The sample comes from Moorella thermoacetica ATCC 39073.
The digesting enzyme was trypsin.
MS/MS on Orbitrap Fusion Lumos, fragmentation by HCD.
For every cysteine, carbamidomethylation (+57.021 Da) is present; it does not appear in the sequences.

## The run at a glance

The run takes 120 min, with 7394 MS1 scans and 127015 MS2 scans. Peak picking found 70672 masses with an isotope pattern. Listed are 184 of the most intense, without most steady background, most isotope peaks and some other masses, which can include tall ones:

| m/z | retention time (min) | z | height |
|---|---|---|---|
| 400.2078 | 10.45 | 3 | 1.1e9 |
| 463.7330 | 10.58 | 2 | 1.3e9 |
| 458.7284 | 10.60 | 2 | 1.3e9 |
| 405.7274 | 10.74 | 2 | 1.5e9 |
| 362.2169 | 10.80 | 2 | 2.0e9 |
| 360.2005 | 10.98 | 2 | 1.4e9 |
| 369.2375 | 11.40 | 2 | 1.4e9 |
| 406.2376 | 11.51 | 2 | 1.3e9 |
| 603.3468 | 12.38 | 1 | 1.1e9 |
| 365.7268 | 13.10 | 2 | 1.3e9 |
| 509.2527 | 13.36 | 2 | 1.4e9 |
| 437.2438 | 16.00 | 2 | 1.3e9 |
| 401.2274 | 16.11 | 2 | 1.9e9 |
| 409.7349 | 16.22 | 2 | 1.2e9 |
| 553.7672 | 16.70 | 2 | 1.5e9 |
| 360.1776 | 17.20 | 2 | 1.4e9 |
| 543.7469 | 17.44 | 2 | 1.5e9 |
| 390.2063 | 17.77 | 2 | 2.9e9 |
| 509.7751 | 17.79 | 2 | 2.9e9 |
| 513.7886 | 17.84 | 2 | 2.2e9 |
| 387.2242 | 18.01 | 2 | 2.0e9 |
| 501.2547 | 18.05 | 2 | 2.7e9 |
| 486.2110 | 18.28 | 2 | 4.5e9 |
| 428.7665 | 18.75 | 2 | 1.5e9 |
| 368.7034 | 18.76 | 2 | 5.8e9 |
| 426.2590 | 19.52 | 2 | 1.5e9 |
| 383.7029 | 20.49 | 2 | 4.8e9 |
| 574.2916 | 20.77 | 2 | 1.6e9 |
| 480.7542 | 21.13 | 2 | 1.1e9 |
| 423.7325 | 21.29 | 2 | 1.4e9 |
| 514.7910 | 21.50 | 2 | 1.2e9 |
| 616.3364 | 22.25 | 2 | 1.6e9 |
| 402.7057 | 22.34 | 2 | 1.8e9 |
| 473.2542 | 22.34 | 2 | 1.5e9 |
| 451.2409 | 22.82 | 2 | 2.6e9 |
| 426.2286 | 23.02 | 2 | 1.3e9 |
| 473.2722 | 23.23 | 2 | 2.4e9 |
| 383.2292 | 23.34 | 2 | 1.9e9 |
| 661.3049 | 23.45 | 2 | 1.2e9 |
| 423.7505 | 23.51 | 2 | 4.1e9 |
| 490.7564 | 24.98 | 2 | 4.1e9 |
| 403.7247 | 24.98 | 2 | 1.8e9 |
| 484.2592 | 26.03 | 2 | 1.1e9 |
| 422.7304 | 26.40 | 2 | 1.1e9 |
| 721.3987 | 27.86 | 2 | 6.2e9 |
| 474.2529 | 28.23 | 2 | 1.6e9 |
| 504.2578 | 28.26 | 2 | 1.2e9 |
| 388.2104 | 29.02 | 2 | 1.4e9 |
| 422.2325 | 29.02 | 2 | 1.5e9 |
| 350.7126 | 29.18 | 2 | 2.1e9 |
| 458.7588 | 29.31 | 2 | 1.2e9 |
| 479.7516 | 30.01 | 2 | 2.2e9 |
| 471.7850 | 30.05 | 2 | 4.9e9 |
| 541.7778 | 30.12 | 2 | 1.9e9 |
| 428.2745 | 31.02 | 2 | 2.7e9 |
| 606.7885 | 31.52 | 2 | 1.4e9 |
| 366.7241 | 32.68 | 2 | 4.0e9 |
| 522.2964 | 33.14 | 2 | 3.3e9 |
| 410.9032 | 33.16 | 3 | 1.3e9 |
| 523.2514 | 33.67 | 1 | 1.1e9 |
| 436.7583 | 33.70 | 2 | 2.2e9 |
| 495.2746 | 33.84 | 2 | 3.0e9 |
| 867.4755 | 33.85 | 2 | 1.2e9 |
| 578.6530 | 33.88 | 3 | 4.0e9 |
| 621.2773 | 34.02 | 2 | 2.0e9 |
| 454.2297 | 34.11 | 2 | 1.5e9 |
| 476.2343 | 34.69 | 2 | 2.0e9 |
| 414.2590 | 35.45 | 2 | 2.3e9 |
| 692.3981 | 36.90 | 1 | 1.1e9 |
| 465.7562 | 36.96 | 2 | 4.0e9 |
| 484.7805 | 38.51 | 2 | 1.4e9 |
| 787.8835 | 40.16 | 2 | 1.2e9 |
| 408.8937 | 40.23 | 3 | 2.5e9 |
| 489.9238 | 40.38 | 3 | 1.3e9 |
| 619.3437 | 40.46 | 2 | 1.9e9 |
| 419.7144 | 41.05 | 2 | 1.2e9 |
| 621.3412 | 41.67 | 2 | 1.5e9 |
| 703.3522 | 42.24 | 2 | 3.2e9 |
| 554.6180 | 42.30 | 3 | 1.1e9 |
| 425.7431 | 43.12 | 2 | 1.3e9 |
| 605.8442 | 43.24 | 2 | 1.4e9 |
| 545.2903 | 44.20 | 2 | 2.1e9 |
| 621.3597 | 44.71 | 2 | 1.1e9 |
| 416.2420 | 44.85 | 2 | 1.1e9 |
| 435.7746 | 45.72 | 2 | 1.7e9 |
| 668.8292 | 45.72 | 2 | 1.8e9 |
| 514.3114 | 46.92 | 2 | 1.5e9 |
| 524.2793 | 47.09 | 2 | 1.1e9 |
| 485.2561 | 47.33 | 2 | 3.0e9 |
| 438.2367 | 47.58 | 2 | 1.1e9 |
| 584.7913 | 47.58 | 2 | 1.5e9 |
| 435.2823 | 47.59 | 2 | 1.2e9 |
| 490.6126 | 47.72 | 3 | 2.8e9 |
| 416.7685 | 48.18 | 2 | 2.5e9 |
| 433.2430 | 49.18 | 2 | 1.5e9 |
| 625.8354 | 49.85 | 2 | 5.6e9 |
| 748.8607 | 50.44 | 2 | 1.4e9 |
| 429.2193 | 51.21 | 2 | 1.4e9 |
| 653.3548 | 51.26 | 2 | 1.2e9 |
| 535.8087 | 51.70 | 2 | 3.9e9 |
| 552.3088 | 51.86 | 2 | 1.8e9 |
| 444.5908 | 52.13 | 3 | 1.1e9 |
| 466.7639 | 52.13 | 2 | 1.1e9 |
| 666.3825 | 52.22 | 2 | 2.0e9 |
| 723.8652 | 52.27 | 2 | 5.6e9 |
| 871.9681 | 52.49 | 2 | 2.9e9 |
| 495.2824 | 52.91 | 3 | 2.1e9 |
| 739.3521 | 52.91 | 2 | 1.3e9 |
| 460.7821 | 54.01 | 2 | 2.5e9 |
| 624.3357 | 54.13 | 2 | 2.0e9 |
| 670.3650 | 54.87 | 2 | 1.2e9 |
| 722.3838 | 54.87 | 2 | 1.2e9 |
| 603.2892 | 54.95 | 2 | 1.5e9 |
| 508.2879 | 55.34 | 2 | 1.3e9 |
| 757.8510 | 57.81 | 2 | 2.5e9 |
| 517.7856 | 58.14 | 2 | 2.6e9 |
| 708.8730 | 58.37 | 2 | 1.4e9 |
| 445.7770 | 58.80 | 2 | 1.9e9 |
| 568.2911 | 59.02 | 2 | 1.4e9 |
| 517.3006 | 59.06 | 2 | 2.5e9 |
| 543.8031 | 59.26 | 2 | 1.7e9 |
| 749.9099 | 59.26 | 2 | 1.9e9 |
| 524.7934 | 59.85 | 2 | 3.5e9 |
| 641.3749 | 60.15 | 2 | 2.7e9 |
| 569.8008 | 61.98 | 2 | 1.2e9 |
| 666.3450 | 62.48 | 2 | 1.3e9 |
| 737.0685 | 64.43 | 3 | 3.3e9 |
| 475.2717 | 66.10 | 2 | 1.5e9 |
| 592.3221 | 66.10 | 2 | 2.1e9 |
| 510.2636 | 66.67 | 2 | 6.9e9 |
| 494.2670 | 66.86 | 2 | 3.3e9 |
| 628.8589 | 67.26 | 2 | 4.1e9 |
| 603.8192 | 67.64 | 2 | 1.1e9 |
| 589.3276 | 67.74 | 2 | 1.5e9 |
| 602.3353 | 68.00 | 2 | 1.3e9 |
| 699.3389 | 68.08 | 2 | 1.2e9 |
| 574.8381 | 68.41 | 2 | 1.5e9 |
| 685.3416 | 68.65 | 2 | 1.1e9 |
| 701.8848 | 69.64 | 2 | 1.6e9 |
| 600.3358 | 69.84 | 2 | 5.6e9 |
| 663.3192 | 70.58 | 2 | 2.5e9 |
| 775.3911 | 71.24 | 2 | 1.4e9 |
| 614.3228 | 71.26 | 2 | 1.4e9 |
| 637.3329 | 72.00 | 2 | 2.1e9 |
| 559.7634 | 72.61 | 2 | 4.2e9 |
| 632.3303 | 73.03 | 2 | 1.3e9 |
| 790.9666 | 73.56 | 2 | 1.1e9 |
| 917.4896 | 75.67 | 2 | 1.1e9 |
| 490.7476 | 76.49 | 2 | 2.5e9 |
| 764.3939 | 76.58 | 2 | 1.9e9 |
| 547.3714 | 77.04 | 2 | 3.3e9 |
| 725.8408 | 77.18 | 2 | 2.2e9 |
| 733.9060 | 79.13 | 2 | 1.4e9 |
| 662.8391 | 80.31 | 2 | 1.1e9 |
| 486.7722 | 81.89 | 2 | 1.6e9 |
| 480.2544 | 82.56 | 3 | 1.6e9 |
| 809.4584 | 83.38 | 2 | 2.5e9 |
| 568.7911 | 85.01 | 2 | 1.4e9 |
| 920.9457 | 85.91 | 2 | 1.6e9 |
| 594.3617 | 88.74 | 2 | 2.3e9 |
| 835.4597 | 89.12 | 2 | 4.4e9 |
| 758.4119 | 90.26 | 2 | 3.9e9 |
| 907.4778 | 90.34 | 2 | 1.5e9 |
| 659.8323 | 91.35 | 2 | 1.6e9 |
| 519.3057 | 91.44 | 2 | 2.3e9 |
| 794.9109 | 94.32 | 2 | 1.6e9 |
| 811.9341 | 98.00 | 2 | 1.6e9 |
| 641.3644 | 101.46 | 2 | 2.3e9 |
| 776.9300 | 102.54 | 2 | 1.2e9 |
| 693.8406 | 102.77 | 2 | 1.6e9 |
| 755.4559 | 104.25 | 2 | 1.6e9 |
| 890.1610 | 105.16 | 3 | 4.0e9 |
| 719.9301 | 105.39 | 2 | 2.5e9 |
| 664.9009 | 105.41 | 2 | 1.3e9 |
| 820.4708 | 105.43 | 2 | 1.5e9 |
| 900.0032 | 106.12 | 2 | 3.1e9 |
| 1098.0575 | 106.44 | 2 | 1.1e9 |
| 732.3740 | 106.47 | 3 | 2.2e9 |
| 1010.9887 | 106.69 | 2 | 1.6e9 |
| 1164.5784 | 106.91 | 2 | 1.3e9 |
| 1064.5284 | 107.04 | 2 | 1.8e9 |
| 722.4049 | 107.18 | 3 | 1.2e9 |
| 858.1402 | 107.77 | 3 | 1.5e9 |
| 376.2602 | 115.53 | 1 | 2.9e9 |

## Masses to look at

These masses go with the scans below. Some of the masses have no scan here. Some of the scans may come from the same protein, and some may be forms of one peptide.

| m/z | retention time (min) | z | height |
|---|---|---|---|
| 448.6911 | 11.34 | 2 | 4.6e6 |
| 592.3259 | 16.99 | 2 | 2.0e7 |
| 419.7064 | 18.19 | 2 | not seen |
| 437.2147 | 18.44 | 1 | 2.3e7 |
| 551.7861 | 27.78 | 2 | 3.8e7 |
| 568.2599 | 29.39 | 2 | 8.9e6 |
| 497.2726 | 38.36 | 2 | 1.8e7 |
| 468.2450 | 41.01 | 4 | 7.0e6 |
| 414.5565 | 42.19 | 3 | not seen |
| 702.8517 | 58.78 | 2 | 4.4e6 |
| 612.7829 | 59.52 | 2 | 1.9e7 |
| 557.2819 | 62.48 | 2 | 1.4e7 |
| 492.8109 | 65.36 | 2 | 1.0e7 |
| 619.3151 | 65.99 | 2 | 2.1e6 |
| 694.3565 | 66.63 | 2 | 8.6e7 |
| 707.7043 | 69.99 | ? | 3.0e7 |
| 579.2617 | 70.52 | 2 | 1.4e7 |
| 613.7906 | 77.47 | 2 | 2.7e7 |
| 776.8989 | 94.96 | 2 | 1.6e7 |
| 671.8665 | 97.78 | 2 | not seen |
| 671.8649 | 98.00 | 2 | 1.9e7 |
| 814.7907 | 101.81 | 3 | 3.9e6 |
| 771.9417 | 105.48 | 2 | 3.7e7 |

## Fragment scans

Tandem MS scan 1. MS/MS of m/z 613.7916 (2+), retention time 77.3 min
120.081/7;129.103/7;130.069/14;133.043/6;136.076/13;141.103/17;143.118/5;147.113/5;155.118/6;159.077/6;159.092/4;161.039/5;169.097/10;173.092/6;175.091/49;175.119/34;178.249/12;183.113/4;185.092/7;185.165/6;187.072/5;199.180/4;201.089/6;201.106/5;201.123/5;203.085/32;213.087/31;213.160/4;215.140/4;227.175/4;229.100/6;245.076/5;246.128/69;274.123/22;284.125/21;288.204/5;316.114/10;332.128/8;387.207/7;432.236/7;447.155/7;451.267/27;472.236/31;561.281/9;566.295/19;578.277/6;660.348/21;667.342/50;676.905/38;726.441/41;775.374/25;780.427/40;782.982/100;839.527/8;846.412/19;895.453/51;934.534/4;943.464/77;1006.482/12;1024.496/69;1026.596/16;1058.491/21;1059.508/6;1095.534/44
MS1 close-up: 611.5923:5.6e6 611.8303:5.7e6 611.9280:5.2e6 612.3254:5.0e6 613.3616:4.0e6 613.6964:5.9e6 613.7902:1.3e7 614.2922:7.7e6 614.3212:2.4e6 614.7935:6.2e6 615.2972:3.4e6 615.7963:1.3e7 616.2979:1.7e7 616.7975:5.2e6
Annotated peaks: 175.119 is y1, 288.204 is y2, 451.267 is y3, 566.295 is y4, 667.342 is y5, 780.427 is y6, 895.453 is y7, 1024.496 is y8, 1095.534 is y9, 203.085 is b2, 332.128 is b3, 447.155 is b4, 1006.482 is y8-H2O, 175.091 is a2, 316.114 is internal-AED, 136.076 is immonium Y
Peptide matches:
#1 MAEDLTDYLR: 0.99
Protein: UvrABC system protein B (uvrB, Q2RLV3)

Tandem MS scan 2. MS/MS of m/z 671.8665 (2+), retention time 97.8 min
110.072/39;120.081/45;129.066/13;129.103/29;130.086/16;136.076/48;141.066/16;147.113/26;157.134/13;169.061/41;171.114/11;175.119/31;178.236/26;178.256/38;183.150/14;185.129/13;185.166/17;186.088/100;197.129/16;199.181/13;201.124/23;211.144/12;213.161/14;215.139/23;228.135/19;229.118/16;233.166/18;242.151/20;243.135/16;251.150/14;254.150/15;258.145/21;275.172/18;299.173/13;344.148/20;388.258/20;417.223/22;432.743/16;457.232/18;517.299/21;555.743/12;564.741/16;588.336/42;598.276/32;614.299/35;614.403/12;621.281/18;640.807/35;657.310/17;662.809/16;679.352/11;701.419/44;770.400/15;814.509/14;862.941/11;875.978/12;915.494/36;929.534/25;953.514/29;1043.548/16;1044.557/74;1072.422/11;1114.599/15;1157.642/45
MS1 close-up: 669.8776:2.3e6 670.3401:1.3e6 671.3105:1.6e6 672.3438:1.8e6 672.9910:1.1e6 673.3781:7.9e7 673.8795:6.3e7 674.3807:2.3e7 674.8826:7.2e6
Annotated peaks: 147.113 is y1, 275.172 is y2, 388.258 is y3, 517.299 is y4, 588.336 is y5, 701.419 is y6, 814.509 is y7, 929.534 is y8, 1044.557 is y9, 1157.642 is y10, 186.088 is b2, 299.173 is b3, 129.103 is y1-H2O, 130.086 is y1-NH3, 258.145 is y2-NH3, 169.061 is b2-NH3, 344.148 is internal-IDD, 457.232 is internal-IDDL
Peptide matches:
#1 GQIDDLLAEIQK: 0.99
Protein: UvrABC system protein B (uvrB, Q2RLV3)

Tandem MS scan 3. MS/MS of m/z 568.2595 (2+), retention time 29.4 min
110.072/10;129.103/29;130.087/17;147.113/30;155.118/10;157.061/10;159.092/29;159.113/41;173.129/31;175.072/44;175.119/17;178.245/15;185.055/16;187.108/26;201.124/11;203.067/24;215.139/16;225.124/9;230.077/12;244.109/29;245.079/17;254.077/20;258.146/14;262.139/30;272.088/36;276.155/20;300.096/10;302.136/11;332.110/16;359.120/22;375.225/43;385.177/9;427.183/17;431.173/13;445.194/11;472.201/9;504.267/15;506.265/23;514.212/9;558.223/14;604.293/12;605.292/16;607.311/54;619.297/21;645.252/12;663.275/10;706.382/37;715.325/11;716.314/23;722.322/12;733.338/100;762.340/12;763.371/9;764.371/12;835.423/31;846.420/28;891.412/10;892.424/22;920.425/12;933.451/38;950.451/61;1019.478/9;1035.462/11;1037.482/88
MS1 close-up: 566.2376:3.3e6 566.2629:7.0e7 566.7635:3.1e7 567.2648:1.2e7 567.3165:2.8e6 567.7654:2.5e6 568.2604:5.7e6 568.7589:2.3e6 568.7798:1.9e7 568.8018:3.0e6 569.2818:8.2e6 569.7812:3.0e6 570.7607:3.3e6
Annotated peaks: 147.113 is y1, 262.139 is y2, 375.225 is y3, 504.267 is y4, 619.297 is y5, 733.338 is y6, 846.420 is y7, 933.451 is y8, 203.067 is b2, 129.103 is y1-H2O, 130.087 is y1-NH3, 715.325 is y6-H2O, 716.314 is y6-NH3, 185.055 is b2-H2O, 272.088 is b3-H2O, 175.072 is a2, 359.120 is internal-NDE, 472.201 is internal-INDE
Peptide matches:
#1 DSSINDEIDK: 0.99
Protein: UvrABC system protein B (uvrB, Q2RLV3)
Looks chimeric with: VSDEVTMVEK, 2+, precursor 568.78. Ions: 187.108 is b2, 276.155 is y2, 302.136 is b3, 506.265 is y4, 607.311 is y5, 706.382 is y6, 762.340 is b7, 835.423 is y7, 950.451 is y8, 1037.482 is y9

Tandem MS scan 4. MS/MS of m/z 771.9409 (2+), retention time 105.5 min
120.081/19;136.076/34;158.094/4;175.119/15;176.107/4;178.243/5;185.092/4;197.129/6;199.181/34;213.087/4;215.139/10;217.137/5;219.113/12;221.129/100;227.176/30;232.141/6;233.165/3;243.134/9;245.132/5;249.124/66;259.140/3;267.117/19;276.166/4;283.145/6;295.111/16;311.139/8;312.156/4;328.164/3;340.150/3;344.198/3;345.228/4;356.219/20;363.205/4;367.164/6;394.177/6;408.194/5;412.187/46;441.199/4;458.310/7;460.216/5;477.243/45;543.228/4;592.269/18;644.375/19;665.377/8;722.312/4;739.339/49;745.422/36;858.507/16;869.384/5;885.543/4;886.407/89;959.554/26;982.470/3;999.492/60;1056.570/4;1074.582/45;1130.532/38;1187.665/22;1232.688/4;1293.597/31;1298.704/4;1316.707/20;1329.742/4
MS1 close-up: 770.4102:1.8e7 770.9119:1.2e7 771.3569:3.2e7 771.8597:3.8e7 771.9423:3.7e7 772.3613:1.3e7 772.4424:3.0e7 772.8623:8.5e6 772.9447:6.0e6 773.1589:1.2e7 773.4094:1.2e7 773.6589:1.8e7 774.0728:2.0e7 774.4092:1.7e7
Annotated peaks: 175.119 is y1, 232.141 is y2, 345.228 is y3, 458.310 is y4, 644.375 is y6, 745.422 is y7, 858.507 is y8, 959.554 is y9, 1074.582 is y10, 1187.665 is y11, 1316.707 is y12, 227.176 is b2, 356.219 is b3, 158.094 is y1-NH3, 1056.570 is y10-H2O, 1298.704 is y12-H2O, 199.181 is a2
Peptide matches:
#1 LLEIDTLTGEILGR: 0.99
Protein: UvrABC system protein B (uvrB, Q2RLV3)
Looks chimeric with: TFYMLFFDNSTR, 2+, precursor 771.36. Ions: 249.124 is b2, 276.166 is y2, 412.187 is b3, 477.243 is y4, 543.228 is b4, 592.269 is y5, 739.339 is y6, 886.407 is y7, 999.492 is y8, 1130.532 is y9, 1293.597 is y10

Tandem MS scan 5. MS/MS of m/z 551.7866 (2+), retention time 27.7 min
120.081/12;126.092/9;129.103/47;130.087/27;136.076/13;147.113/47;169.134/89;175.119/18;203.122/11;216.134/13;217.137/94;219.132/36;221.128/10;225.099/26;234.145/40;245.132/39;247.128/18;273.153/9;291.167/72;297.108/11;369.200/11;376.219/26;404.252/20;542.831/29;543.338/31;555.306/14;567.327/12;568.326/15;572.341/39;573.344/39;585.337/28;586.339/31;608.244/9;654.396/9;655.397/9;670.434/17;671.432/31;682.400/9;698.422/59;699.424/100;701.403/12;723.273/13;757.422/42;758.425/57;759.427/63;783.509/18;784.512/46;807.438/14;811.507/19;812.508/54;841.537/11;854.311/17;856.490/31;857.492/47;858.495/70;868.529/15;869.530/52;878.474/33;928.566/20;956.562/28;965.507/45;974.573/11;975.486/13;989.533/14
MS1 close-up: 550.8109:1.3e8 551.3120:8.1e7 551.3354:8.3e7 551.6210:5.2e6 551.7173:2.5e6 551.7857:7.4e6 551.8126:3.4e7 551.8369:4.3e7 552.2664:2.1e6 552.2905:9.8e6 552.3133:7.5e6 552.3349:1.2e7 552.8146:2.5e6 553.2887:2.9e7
Annotated peaks: 175.119 is y1, 807.438 is y7, 878.474 is y8, 965.507 is y9, 225.099 is b2, 120.081 is immonium F
Peptide matches:
#1 HSATAALFER: 0.90
Protein: UvrABC system protein B (uvrB, Q2RLV3)
Looks chimeric with: REVVTLIGSK, 2+, precursor 551.34. Ions: 147.113 is y1, 234.145 is y2, 291.167 is y3, 404.252 is y4, 585.337 is b5, 698.422 is b6, 811.507 is b7, 868.529 is b8

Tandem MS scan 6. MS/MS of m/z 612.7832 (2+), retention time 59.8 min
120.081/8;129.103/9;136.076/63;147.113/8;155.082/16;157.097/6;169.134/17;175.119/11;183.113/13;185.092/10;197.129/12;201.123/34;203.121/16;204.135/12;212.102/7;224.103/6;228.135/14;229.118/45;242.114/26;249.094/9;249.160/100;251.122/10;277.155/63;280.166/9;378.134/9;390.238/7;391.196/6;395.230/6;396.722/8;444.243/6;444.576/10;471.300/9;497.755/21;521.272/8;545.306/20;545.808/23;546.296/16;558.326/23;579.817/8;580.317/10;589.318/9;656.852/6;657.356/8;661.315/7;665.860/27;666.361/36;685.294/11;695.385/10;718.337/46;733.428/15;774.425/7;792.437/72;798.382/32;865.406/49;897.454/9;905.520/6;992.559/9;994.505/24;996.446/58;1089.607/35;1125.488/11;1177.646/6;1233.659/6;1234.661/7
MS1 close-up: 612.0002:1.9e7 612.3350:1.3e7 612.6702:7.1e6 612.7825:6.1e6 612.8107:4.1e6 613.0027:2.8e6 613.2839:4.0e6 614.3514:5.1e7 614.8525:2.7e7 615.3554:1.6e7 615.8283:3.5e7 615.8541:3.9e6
Annotated peaks: 175.119 is y1, 661.315 is y5, 718.337 is y6, 865.406 is y7, 996.446 is y8, 1125.488 is y9, 229.118 is b2, 201.123 is a2, 120.081 is immonium F
Peptide matches:
#1 VEMFGDEIER: 0.99
Protein: UvrABC system protein B (uvrB, Q2RLV3)
Looks chimeric with: LYLNPGSPSLPHSGPLGK, 3+, precursor 612.00. Ions: 147.113 is y1, 204.135 is y2, 277.155 is b2, 390.238 is b3, 558.326 is y6, 695.385 is y7, 792.437 is y8, 905.520 is y9, 992.559 is y10, 1089.607 is y11, 1233.659 is y13

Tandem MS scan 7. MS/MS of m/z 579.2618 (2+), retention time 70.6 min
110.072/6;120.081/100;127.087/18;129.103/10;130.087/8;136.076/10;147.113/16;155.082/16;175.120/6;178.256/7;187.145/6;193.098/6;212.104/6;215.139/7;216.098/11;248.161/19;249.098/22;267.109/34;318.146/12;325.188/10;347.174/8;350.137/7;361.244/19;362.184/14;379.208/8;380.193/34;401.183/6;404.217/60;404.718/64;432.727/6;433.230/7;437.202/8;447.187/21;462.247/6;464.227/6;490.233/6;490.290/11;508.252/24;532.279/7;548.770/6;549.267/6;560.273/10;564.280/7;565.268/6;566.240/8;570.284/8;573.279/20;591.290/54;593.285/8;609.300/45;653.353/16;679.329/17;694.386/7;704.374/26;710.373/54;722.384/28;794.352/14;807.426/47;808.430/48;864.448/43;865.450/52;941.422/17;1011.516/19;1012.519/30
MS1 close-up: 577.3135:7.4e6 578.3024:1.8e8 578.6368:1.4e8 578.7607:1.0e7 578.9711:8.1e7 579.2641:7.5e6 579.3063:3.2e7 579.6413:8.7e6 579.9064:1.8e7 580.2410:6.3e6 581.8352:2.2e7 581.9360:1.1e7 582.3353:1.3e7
Annotated peaks: 175.120 is y1, 437.202 is y3, 566.240 is y4, 679.329 is y5, 794.352 is y6, 941.422 is y7, 216.098 is b2, 120.081 is immonium F
Peptide matches:
#1 TNFDLEMMR picked at isotope +1: 0.90
Protein: UvrABC system protein B (uvrB, Q2RLV3)

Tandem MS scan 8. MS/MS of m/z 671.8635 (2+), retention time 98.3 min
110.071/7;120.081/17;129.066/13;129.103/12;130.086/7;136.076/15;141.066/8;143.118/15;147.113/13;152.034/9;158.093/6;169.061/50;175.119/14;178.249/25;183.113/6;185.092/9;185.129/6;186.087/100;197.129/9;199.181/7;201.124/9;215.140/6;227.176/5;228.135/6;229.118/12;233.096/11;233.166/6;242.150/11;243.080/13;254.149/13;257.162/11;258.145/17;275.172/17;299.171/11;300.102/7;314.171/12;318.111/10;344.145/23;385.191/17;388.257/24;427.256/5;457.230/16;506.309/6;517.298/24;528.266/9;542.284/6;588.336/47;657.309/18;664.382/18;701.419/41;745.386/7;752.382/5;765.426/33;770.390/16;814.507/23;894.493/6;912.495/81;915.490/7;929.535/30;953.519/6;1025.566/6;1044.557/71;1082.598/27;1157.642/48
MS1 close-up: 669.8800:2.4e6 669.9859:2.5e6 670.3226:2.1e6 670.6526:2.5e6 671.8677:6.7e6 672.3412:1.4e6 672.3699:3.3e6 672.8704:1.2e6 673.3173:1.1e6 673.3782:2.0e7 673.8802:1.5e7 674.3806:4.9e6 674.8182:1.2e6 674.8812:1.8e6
Same precursor as scan 2. The peaks in common include that scan's y3, y4, y5, y6, y7, y8, y9 and y10.
Annotated peaks: 147.113 is y1, 275.172 is y2, 388.257 is y3, 517.298 is y4, 588.336 is y5, 701.419 is y6, 814.507 is y7, 929.535 is y8, 1044.557 is y9, 1157.642 is y10, 186.087 is b2, 299.171 is b3, 129.103 is y1-H2O, 130.086 is y1-NH3, 257.162 is y2-H2O, 258.145 is y2-NH3, 169.061 is b2-NH3, 158.093 is a2, 185.129 is internal-LA, 199.181 is internal-LL-CO, 201.124 is internal-ID-CO, 227.176 is internal-LL, 229.118 is internal-ID, 242.150 is internal-QI, 314.171 is internal-LAE, 344.145 is internal-IDD, 427.256 is internal-LLAE, 457.230 is internal-IDDL
Peptide matches:
#1 GQIDDLLAEIQK: 0.99
Protein: UvrABC system protein B (uvrB, Q2RLV3)
Looks chimeric with: EMGIFTSAFLAR, 2+, precursor 671.84. Ions: 175.119 is y1, 318.111 is b3, 506.309 is y4, 664.382 is y6, 765.426 is y7, 912.495 is y8, 1082.598 is y10

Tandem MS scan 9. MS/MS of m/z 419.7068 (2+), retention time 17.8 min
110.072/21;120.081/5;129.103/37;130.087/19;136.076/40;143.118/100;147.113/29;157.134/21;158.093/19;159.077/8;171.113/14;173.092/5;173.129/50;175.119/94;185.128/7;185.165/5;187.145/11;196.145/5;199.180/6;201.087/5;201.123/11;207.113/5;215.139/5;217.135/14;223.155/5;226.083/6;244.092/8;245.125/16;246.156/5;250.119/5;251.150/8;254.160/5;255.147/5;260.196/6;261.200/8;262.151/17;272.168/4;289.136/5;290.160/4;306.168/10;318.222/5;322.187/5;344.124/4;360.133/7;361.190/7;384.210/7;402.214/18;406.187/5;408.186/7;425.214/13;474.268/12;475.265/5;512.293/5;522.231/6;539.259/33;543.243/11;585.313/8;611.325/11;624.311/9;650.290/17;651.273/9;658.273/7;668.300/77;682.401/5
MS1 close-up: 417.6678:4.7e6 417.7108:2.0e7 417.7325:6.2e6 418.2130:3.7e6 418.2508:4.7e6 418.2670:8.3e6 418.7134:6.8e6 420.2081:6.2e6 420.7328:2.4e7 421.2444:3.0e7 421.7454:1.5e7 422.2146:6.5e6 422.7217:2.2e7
Annotated peaks: 175.119 is y1, 262.151 is y2, 425.214 is y3, 539.259 is y4, 668.300 is y5, 171.113 is b2, 158.093 is y1-NH3, 245.125 is y2-NH3, 408.186 is y3-NH3, 522.231 is y4-NH3, 650.290 is y5-H2O, 651.273 is y5-NH3, 143.118 is a2, 226.083 is internal-EN-H2O, 244.092 is internal-EN, 136.076 is immonium Y
Peptide matches:
#1 GIENYSR: 0.90
Protein: UvrABC system protein B (uvrB, Q2RLV3)

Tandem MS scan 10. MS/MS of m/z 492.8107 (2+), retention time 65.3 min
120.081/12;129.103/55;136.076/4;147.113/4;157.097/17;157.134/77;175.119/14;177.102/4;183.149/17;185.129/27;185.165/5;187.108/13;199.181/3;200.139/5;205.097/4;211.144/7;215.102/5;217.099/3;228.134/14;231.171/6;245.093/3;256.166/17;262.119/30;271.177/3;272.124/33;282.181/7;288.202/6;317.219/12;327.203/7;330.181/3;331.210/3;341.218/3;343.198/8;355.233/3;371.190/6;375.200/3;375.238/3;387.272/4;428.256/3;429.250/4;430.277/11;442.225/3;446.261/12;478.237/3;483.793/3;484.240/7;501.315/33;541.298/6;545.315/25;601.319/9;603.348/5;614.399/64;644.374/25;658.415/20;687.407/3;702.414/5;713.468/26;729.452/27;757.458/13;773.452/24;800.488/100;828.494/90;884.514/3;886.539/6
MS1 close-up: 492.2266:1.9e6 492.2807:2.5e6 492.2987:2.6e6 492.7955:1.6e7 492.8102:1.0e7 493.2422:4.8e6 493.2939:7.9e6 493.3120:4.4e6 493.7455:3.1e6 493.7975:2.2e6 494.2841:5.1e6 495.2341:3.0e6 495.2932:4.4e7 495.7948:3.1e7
Annotated peaks: 147.113 is y1, 317.219 is y3, 446.261 is y4, 658.415 is y6, 729.452 is y7, 800.488 is y8, 185.129 is b2, 256.166 is b3, 327.203 is b4, 129.103 is y1-H2O, 157.134 is a2, 355.233 is internal-AALV
Peptide matches:
#1 AIAALVEGLK: 0.85
Protein: UvrABC system protein B (uvrB, Q2RLV3)

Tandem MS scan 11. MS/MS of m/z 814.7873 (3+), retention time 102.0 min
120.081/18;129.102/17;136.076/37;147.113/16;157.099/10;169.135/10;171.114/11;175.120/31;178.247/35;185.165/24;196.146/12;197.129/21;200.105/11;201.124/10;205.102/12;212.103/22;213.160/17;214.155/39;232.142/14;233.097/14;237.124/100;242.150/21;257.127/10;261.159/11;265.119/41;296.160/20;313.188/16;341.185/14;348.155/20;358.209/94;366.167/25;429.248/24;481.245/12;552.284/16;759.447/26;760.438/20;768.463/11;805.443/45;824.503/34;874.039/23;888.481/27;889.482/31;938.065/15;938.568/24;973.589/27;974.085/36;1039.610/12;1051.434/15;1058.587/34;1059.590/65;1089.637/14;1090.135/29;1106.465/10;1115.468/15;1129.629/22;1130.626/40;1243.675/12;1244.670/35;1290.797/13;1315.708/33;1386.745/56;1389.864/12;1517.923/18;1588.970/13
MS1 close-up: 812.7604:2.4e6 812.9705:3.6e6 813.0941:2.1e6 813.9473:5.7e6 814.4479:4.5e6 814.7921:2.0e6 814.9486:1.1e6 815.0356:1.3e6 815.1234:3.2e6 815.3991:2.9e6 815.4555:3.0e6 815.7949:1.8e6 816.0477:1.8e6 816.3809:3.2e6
Annotated peaks: 147.113 is y1, 261.159 is y2, 358.209 is y3, 429.248 is y4, 824.503 is y15²⁺, 874.039 is y16²⁺, 938.065 is y17²⁺, 973.589 is y18²⁺, 1089.637 is y20²⁺, 265.119 is b2, 366.167 is b3, 129.102 is y1-H2O, 341.185 is y3-NH3, 759.447 is y14-NH3²⁺, 348.155 is b3-H2O, 237.124 is a2, 136.076 is immonium Y, 938.568 is y17²⁺ 13C, 974.085 is y18²⁺ 13C, 1090.135 is y20²⁺ 13C
Peptide matches:
#1 TYTMAQVIQAVQRPTLVLAPNK: 0.90
Protein: UvrABC system protein B (uvrB, Q2RLV3)
Looks chimeric with: QIAANAGLEGSVIVER, 2+, precursor 813.95. Ions: 175.120 is y1, 242.150 is b2, 313.188 is b3, 888.481 is y8, 1058.587 is y10, 1129.629 is y11, 1243.675 is y12

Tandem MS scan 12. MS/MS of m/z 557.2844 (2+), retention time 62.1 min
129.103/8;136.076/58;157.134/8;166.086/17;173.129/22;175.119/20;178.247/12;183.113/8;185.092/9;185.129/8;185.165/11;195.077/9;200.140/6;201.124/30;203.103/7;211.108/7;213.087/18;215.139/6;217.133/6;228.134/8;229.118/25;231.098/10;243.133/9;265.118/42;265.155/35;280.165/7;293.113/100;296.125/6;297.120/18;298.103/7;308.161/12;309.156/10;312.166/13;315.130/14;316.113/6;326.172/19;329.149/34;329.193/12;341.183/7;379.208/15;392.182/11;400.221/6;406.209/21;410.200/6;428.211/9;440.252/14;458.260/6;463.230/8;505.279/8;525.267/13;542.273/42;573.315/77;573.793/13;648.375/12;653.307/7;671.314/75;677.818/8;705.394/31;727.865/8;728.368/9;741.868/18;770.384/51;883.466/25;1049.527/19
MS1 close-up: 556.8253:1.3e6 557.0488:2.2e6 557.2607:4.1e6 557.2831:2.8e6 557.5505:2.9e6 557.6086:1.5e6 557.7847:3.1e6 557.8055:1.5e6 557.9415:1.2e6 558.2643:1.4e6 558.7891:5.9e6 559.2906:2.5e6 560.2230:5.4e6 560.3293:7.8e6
Annotated peaks: 175.119 is y1, 379.208 is y3, 542.273 is y4, 671.314 is y5, 770.384 is y6, 883.466 is y7, 231.098 is b2, 653.307 is y5-H2O, 213.087 is b2-H2O, 326.172 is b3-H2O, 203.103 is a2, 392.182 is internal-VEY, 136.076 is immonium Y
Peptide matches:
#1 ETLVEYGFR: 0.99
Protein: UvrABC system protein B (uvrB, Q2RLV3)
Looks chimeric with: SLEKEPHLDPPPNVVPFPGR, 4+, precursor 557.05. Ions: 201.124 is b2, 329.193 is y3, 458.260 is b4, 573.315 is y5, 1049.527 is b9

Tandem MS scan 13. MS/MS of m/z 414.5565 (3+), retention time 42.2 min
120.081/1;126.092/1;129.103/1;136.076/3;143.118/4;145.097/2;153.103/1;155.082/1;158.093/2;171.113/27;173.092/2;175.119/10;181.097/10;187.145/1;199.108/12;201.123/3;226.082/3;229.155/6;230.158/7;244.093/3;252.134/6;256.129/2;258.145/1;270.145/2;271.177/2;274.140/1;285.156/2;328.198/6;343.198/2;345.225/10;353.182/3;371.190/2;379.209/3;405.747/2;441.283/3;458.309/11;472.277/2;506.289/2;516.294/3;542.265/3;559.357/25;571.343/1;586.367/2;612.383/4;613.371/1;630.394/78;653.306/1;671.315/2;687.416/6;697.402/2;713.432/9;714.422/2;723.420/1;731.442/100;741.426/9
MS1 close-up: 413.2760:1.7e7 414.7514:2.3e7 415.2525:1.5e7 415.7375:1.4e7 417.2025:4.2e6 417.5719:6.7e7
Against scan 12, the neutral mass is about 128.09 Da heavier. Recurring here: scan 12's y1, y3 and y5.
Annotated peaks: 175.119 is y1, 379.209 is y3, 671.315 is y5, 258.145 is b2, 472.277 is b4, 571.343 is b5, 158.093 is y1-NH3, 653.306 is y5-H2O, 120.081 is immonium F, 136.076 is immonium Y
Peptide matches:
#1 KETLVEYGFR: 0.90
Protein: UvrABC system protein B (uvrB, Q2RLV3)

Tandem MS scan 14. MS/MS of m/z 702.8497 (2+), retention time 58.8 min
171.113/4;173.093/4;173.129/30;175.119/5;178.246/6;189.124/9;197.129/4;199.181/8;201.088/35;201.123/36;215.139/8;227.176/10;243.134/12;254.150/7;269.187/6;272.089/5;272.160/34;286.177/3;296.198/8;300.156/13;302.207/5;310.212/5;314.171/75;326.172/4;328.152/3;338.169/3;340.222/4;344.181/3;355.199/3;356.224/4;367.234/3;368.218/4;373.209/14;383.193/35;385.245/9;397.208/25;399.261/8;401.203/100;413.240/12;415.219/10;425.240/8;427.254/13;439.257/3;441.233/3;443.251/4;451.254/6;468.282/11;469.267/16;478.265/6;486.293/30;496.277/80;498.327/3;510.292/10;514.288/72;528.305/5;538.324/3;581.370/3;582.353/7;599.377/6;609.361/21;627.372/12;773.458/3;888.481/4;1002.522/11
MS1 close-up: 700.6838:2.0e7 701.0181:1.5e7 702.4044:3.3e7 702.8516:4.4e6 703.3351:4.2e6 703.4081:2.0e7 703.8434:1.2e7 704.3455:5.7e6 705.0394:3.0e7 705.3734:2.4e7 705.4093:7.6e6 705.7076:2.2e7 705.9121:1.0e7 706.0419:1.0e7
Against scan 3, this peptide measures about 269.18 Da heavier. Moved by the same mass: scan 3's y4 to 773.458 (y6 here), y5 to 888.481 (y7 here), y6 to 1002.522 (y8 here).
Annotated peaks: 175.119 is y1, 773.458 is y6, 888.481 is y7, 1002.522 is y8, 627.372 is y5-NH3, 272.089 is b3-H2O
Peptide matches:
#1 DSSINDEIDKLR: 0.90
Protein: UvrABC system protein B (uvrB, Q2RLV3)

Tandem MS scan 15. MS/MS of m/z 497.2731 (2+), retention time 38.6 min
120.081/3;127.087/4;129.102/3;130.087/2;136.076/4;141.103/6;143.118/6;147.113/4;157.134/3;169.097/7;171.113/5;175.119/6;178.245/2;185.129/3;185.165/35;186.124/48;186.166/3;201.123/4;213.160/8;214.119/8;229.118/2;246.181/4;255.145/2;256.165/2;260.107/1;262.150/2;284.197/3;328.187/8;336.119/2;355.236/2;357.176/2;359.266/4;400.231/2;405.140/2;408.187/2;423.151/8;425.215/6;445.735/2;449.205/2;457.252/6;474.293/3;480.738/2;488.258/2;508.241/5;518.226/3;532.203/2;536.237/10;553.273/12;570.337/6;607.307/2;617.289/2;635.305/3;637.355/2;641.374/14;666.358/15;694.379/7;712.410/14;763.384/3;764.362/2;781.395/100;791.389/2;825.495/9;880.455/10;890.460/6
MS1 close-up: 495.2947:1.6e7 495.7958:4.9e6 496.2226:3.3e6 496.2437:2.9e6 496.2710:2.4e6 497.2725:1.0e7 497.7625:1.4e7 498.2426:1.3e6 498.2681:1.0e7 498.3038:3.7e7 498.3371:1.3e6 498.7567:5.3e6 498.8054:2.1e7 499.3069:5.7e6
Annotated peaks: 175.119 is y1, 262.150 is y2, 425.215 is y3, 553.273 is y4, 666.358 is y5, 880.455 is y7, 213.160 is b2, 328.187 is b3, 408.187 is y3-NH3, 764.362 is y6-NH3, 185.165 is a2, 201.123 is internal-DI-CO, 229.118 is internal-DI, 357.176 is internal-DIQ, 136.076 is immonium Y, 186.166 is a2 13C
Peptide matches:
#1 LVDIQYSR: 0.99
Protein: UvrABC system protein B (uvrB, Q2RLV3)
Looks chimeric with: NVSGYDLVK, 2+, precursor 497.76. Ions: 147.113 is y1, 214.119 is b2, 246.181 is y2, 359.266 is y3, 474.293 is y4, 637.355 is y5, 694.379 is y6

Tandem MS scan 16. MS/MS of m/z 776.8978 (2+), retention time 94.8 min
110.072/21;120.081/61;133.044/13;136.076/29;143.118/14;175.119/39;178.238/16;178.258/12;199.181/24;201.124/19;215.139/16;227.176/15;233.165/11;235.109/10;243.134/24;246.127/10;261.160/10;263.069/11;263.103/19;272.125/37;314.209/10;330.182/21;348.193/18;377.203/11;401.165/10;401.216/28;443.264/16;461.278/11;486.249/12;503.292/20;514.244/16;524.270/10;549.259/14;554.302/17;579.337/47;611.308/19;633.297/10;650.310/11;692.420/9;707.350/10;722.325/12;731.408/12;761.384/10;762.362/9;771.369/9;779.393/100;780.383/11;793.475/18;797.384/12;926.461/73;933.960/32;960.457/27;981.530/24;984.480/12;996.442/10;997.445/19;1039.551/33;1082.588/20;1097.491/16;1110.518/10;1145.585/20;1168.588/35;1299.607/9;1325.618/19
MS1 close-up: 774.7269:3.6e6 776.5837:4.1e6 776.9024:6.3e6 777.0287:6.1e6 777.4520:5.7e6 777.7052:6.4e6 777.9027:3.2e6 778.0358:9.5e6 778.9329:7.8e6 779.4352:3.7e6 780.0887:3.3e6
Annotated peaks: 377.203 is y3, 524.270 is y4, 611.308 is y5, 779.393 is y7, 926.461 is y8, 1039.551 is y9, 1168.588 is y10, 272.125 is b3, 514.244 is b5, 761.384 is y7-H2O, 762.362 is y7-NH3, 120.081 is immonium F
Peptide matches:
#1 GDVIEIFPASFTEK: 0.99
Protein: UvrABC system protein B (uvrB, Q2RLV3)

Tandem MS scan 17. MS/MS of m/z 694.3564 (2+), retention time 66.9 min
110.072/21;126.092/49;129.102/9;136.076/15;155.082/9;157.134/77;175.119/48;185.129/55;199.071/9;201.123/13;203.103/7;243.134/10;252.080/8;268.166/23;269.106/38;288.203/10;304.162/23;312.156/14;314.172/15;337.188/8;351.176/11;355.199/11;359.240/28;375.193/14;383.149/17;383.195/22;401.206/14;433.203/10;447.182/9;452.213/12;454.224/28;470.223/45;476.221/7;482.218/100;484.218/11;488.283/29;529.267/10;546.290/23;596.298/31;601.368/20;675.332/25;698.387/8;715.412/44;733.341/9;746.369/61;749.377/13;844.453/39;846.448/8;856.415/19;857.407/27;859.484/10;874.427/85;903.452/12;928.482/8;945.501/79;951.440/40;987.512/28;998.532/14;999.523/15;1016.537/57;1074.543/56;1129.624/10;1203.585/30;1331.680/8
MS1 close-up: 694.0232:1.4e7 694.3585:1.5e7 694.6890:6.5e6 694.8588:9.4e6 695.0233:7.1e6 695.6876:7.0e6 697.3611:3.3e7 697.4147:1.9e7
Annotated peaks: 175.119 is y1, 304.162 is y2, 433.203 is y3, 546.290 is y4, 675.332 is y5, 746.369 is y6, 874.427 is y7, 987.512 is y8, 1074.543 is y9, 1203.585 is y10, 185.129 is b2, 314.172 is b3, 401.206 is b4, 529.267 is y4-NH3, 856.415 is y7-H2O, 857.407 is y7-NH3, 383.195 is b4-H2O, 157.134 is a2
Peptide matches:
#1 ALESIQAELEER: 0.99
Protein: UvrABC system protein B (uvrB, Q2RLV3)

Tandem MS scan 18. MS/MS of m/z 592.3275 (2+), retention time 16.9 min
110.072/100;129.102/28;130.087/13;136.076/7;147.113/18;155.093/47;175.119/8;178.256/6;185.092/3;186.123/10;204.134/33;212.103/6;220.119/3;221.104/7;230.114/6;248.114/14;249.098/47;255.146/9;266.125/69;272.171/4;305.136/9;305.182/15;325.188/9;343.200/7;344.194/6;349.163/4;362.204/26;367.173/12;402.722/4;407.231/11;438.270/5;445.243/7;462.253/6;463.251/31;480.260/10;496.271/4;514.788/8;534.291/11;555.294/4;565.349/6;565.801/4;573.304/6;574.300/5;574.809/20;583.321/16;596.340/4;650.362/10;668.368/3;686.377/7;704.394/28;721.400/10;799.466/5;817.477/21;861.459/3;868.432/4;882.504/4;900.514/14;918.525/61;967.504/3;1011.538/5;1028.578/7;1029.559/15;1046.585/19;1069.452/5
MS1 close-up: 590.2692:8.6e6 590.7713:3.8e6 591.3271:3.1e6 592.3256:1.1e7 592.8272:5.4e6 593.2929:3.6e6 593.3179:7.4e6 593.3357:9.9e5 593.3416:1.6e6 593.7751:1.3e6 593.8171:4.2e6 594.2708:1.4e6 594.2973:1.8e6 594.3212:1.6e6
Annotated peaks: 147.113 is y1, 204.134 is y2, 305.182 is y3, 362.204 is y4, 463.251 is y5, 534.291 is y6, 704.394 is y8, 817.477 is y9, 918.525 is y10, 1046.585 is y11, 266.125 is b2, 367.173 is b3, 480.260 is b4, 650.362 is b6, 721.400 is b7, 129.102 is y1-H2O, 130.087 is y1-NH3, 186.123 is y2-H2O, 344.194 is y4-H2O, 445.243 is y5-H2O, 573.304 is y7-H2O, 686.377 is y8-H2O, 799.466 is y9-H2O, 900.514 is y10-H2O, 1028.578 is y11-H2O, 1029.559 is y11-NH3, 514.788 is y11-H2O²⁺, 248.114 is b2-H2O, 249.098 is b2-NH3, 349.163 is b3-H2O, 402.722 is b8-H2O²⁺, 861.459 is b9-H2O, 583.321 is parent-H2O²⁺, 212.103 is internal-QT-H2O, 230.114 is internal-QT, 325.188 is internal-QTL-H2O, 343.200 is internal-QTL, 110.072 is immonium H
Peptide matches:
#1 HQTLLGATGTGK: 0.99
Protein: UvrABC system protein B (uvrB, Q2RLV3)

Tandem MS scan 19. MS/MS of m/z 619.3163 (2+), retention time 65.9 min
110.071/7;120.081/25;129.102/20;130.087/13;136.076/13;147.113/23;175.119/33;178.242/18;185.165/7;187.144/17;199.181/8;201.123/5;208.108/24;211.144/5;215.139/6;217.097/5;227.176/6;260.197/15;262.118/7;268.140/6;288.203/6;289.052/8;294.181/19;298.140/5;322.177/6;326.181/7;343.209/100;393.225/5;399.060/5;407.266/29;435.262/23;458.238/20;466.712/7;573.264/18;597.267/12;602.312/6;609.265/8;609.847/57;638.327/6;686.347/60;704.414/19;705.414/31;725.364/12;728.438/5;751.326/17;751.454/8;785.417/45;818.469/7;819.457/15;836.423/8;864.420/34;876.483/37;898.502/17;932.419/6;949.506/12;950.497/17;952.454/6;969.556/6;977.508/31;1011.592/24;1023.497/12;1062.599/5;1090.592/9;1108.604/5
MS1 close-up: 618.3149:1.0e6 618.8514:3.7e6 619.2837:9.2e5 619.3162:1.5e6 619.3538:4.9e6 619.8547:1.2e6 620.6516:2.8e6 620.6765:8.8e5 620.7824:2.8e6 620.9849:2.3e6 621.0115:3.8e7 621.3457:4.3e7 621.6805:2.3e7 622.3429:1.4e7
Annotated peaks: 147.113 is y1, 294.181 is y2, 952.454 is y8, 1023.497 is y9, 215.139 is b2, 129.102 is y1-H2O, 130.087 is y1-NH3, 187.144 is a2, 120.081 is immonium F
Peptide matches:
#1 TLAAQLCGEFK: 0.90
Protein: UvrABC system protein B (uvrB, Q2RLV3)
Looks chimeric with: QPLLVLDDPAR, 2+, precursor 618.85. Ions: 175.119 is y1, 343.209 is y3, 458.238 is y4, 573.264 is y5, 686.347 is y6, 785.417 is y7, 898.502 is y8

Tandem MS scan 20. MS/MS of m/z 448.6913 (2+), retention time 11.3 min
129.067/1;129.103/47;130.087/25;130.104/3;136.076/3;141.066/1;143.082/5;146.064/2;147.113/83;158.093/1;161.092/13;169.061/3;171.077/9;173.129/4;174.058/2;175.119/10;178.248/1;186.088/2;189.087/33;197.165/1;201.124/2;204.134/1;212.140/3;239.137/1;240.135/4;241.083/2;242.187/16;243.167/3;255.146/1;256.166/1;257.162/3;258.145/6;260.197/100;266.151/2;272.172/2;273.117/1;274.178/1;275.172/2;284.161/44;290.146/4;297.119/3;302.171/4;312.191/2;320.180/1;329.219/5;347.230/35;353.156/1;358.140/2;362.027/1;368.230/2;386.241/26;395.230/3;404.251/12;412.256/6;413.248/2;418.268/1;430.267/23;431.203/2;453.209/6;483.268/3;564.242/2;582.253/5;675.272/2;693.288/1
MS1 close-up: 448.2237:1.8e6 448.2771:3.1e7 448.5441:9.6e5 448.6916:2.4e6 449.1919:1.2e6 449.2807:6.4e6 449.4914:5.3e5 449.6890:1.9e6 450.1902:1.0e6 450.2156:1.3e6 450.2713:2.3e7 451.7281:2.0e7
Annotated peaks: 175.119 is y1, 290.146 is y2, 453.209 is y3, 582.253 is y4, 158.093 is y1-NH3, 273.117 is y2-NH3, 564.242 is y4-H2O, 693.288 is y5-NH3, 169.061 is b2-H2O, 297.119 is b3-H2O, 136.076 is immonium Y
Peptide matches:
#1 EGQEYDR: 0.90
Protein: UvrABC system protein B (uvrB, Q2RLV3)

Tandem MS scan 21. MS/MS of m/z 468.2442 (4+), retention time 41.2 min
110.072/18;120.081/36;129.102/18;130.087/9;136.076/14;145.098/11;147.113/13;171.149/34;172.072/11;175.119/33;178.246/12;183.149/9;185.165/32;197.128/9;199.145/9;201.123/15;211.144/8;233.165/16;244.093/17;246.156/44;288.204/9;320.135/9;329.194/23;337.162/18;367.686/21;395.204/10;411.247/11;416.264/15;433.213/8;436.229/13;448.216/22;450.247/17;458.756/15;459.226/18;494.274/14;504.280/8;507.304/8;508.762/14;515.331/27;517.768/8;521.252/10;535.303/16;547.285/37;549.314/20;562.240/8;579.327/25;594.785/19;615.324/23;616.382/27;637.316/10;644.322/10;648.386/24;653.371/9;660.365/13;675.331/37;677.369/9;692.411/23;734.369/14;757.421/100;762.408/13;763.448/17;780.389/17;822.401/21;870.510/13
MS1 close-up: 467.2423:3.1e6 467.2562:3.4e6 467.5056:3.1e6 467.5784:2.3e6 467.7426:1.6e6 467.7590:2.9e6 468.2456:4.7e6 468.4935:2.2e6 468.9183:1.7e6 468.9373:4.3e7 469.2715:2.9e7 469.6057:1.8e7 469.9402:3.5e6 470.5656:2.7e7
Annotated peaks: 147.113 is y1, 615.324 is y11²⁺, 395.204 is b4, 494.274 is b5, 129.102 is y1-H2O, 130.087 is y1-NH3, 201.123 is y2-NH3, 110.072 is immonium H, 120.081 is immonium F, 136.076 is immonium Y
Peptide matches:
#1 SHVAVFPASHYVVEEAK: 0.90
Protein: UvrABC system protein B (uvrB, Q2RLV3)
Looks chimeric with: VVQAHIPIVSDAR, 3+, precursor 468.94. Ions: 175.119 is y1, 199.145 is b2, 246.156 is y2, 448.216 is y4, 535.303 is b5, 547.285 is y5, 648.386 is b6, 660.365 is y6, 757.421 is y7, 870.510 is y8

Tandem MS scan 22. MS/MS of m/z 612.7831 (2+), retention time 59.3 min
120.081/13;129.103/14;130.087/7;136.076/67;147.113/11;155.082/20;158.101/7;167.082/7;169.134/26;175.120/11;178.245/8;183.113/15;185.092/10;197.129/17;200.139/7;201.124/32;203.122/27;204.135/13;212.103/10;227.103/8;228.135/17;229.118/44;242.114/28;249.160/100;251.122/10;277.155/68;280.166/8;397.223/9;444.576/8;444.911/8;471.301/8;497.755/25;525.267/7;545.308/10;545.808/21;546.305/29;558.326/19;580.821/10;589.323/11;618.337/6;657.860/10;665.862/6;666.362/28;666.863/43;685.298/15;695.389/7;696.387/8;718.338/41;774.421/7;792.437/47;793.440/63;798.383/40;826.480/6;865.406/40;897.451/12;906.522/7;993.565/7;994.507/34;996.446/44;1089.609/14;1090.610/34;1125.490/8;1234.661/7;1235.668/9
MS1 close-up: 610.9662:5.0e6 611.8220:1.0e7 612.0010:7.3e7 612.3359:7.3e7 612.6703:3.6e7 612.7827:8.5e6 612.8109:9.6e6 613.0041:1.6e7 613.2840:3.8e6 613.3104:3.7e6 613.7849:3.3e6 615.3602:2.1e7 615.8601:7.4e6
The same precursor as scan 6 and at about the same time. The peaks in common include scan 6's b2, y1, y6, y7, y8 and y9.
Annotated peaks: 175.120 is y1, 718.338 is y6, 865.406 is y7, 996.446 is y8, 1125.490 is y9, 229.118 is b2, 201.124 is a2, 120.081 is immonium F
Peptide matches:
#1 VEMFGDEIER: 0.99
Protein: UvrABC system protein B (uvrB, Q2RLV3)
Looks chimeric with: LYLNPGSPSLPHSGPLGK, 3+, precursor 612.00. Ions: 147.113 is y1, 204.135 is y2, 277.155 is b2, 558.326 is y6, 695.389 is y7, 792.437 is y8, 1089.609 is y11

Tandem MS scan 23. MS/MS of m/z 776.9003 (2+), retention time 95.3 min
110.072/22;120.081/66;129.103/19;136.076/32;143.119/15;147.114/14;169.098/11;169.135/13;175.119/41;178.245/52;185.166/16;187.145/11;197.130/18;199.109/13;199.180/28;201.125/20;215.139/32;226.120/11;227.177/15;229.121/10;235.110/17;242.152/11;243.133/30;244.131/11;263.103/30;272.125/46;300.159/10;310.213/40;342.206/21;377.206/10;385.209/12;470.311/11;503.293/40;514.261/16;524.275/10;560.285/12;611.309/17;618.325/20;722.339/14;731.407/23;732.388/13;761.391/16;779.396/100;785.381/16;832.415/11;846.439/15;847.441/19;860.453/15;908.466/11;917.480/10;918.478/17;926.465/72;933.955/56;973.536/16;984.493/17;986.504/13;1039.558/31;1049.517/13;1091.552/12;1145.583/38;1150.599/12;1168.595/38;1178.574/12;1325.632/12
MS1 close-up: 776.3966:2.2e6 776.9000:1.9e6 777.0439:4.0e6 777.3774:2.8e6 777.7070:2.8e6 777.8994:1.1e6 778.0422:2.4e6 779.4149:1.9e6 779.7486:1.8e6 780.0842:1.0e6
Same precursor as scan 16. The peaks in common include scan 16's b3, y3, y4, y5, y7, y8, y9 and y10.
Annotated peaks: 147.114 is y1, 377.206 is y3, 524.275 is y4, 611.309 is y5, 779.396 is y7, 926.465 is y8, 1039.558 is y9, 1168.595 is y10, 272.125 is b3, 385.209 is b4, 514.261 is b5, 129.103 is y1-H2O, 761.391 is y7-H2O, 908.466 is y8-H2O, 1150.599 is y10-H2O, 244.131 is a3, 342.206 is internal-VIE, 503.293 is internal-IEIF, 120.081 is immonium F
Peptide matches:
#1 GDVIEIFPASFTEK: 0.99
Protein: UvrABC system protein B (uvrB, Q2RLV3)

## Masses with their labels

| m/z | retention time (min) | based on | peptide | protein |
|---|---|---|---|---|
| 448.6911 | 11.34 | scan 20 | EGQEYDR | uvrB |
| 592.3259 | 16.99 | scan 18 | HQTLLGATGTGK | uvrB |
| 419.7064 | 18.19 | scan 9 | GIENYSR | uvrB |
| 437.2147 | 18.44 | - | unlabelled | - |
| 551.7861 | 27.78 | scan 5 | HSATAALFER | uvrB |
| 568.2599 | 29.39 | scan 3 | DSSINDEIDK | uvrB |
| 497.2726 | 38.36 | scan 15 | LVDIQYSR | uvrB |
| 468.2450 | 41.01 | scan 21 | SHVAVFPASHYVVEEAK | uvrB |
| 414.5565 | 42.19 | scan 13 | KETLVEYGFR | uvrB |
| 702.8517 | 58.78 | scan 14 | DSSINDEIDKLR | uvrB |
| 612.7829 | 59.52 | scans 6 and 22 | VEMFGDEIER | uvrB |
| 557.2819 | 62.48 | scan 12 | ETLVEYGFR | uvrB |
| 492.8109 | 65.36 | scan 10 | AIAALVEGLK | uvrB |
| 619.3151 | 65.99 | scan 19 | TLAAQLCGEFK | uvrB |
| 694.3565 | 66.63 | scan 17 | ALESIQAELEER | uvrB |
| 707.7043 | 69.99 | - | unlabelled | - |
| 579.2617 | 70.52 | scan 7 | TNFDLEMMR picked at isotope +1 | uvrB |
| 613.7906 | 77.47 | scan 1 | MAEDLTDYLR | uvrB |
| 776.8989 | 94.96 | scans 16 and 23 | GDVIEIFPASFTEK | uvrB |
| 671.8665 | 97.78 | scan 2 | GQIDDLLAEIQK | uvrB |
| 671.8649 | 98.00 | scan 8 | GQIDDLLAEIQK | uvrB |
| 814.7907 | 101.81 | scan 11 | TYTMAQVIQAVQRPTLVLAPNK | uvrB |
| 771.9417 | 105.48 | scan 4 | LLEIDTLTGEILGR | uvrB |

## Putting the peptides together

- Scans 1, 2, 3, 4, 5, 6, 7, 8, 9, 10, 11, 12, 13, 14, 15, 16, 17, 18, 19, 20, 21, 22 and 23: 20 peptides of UvrABC system protein B (uvrB, Q2RLV3). These scans cover residues 19-28, 33-77, 111-132, 162-168, 175-182, 196-209, 213-236, 238-254, 258-269, 289-297, 304-310, 357-366, 428-439 and 456-465 of its 663 residues.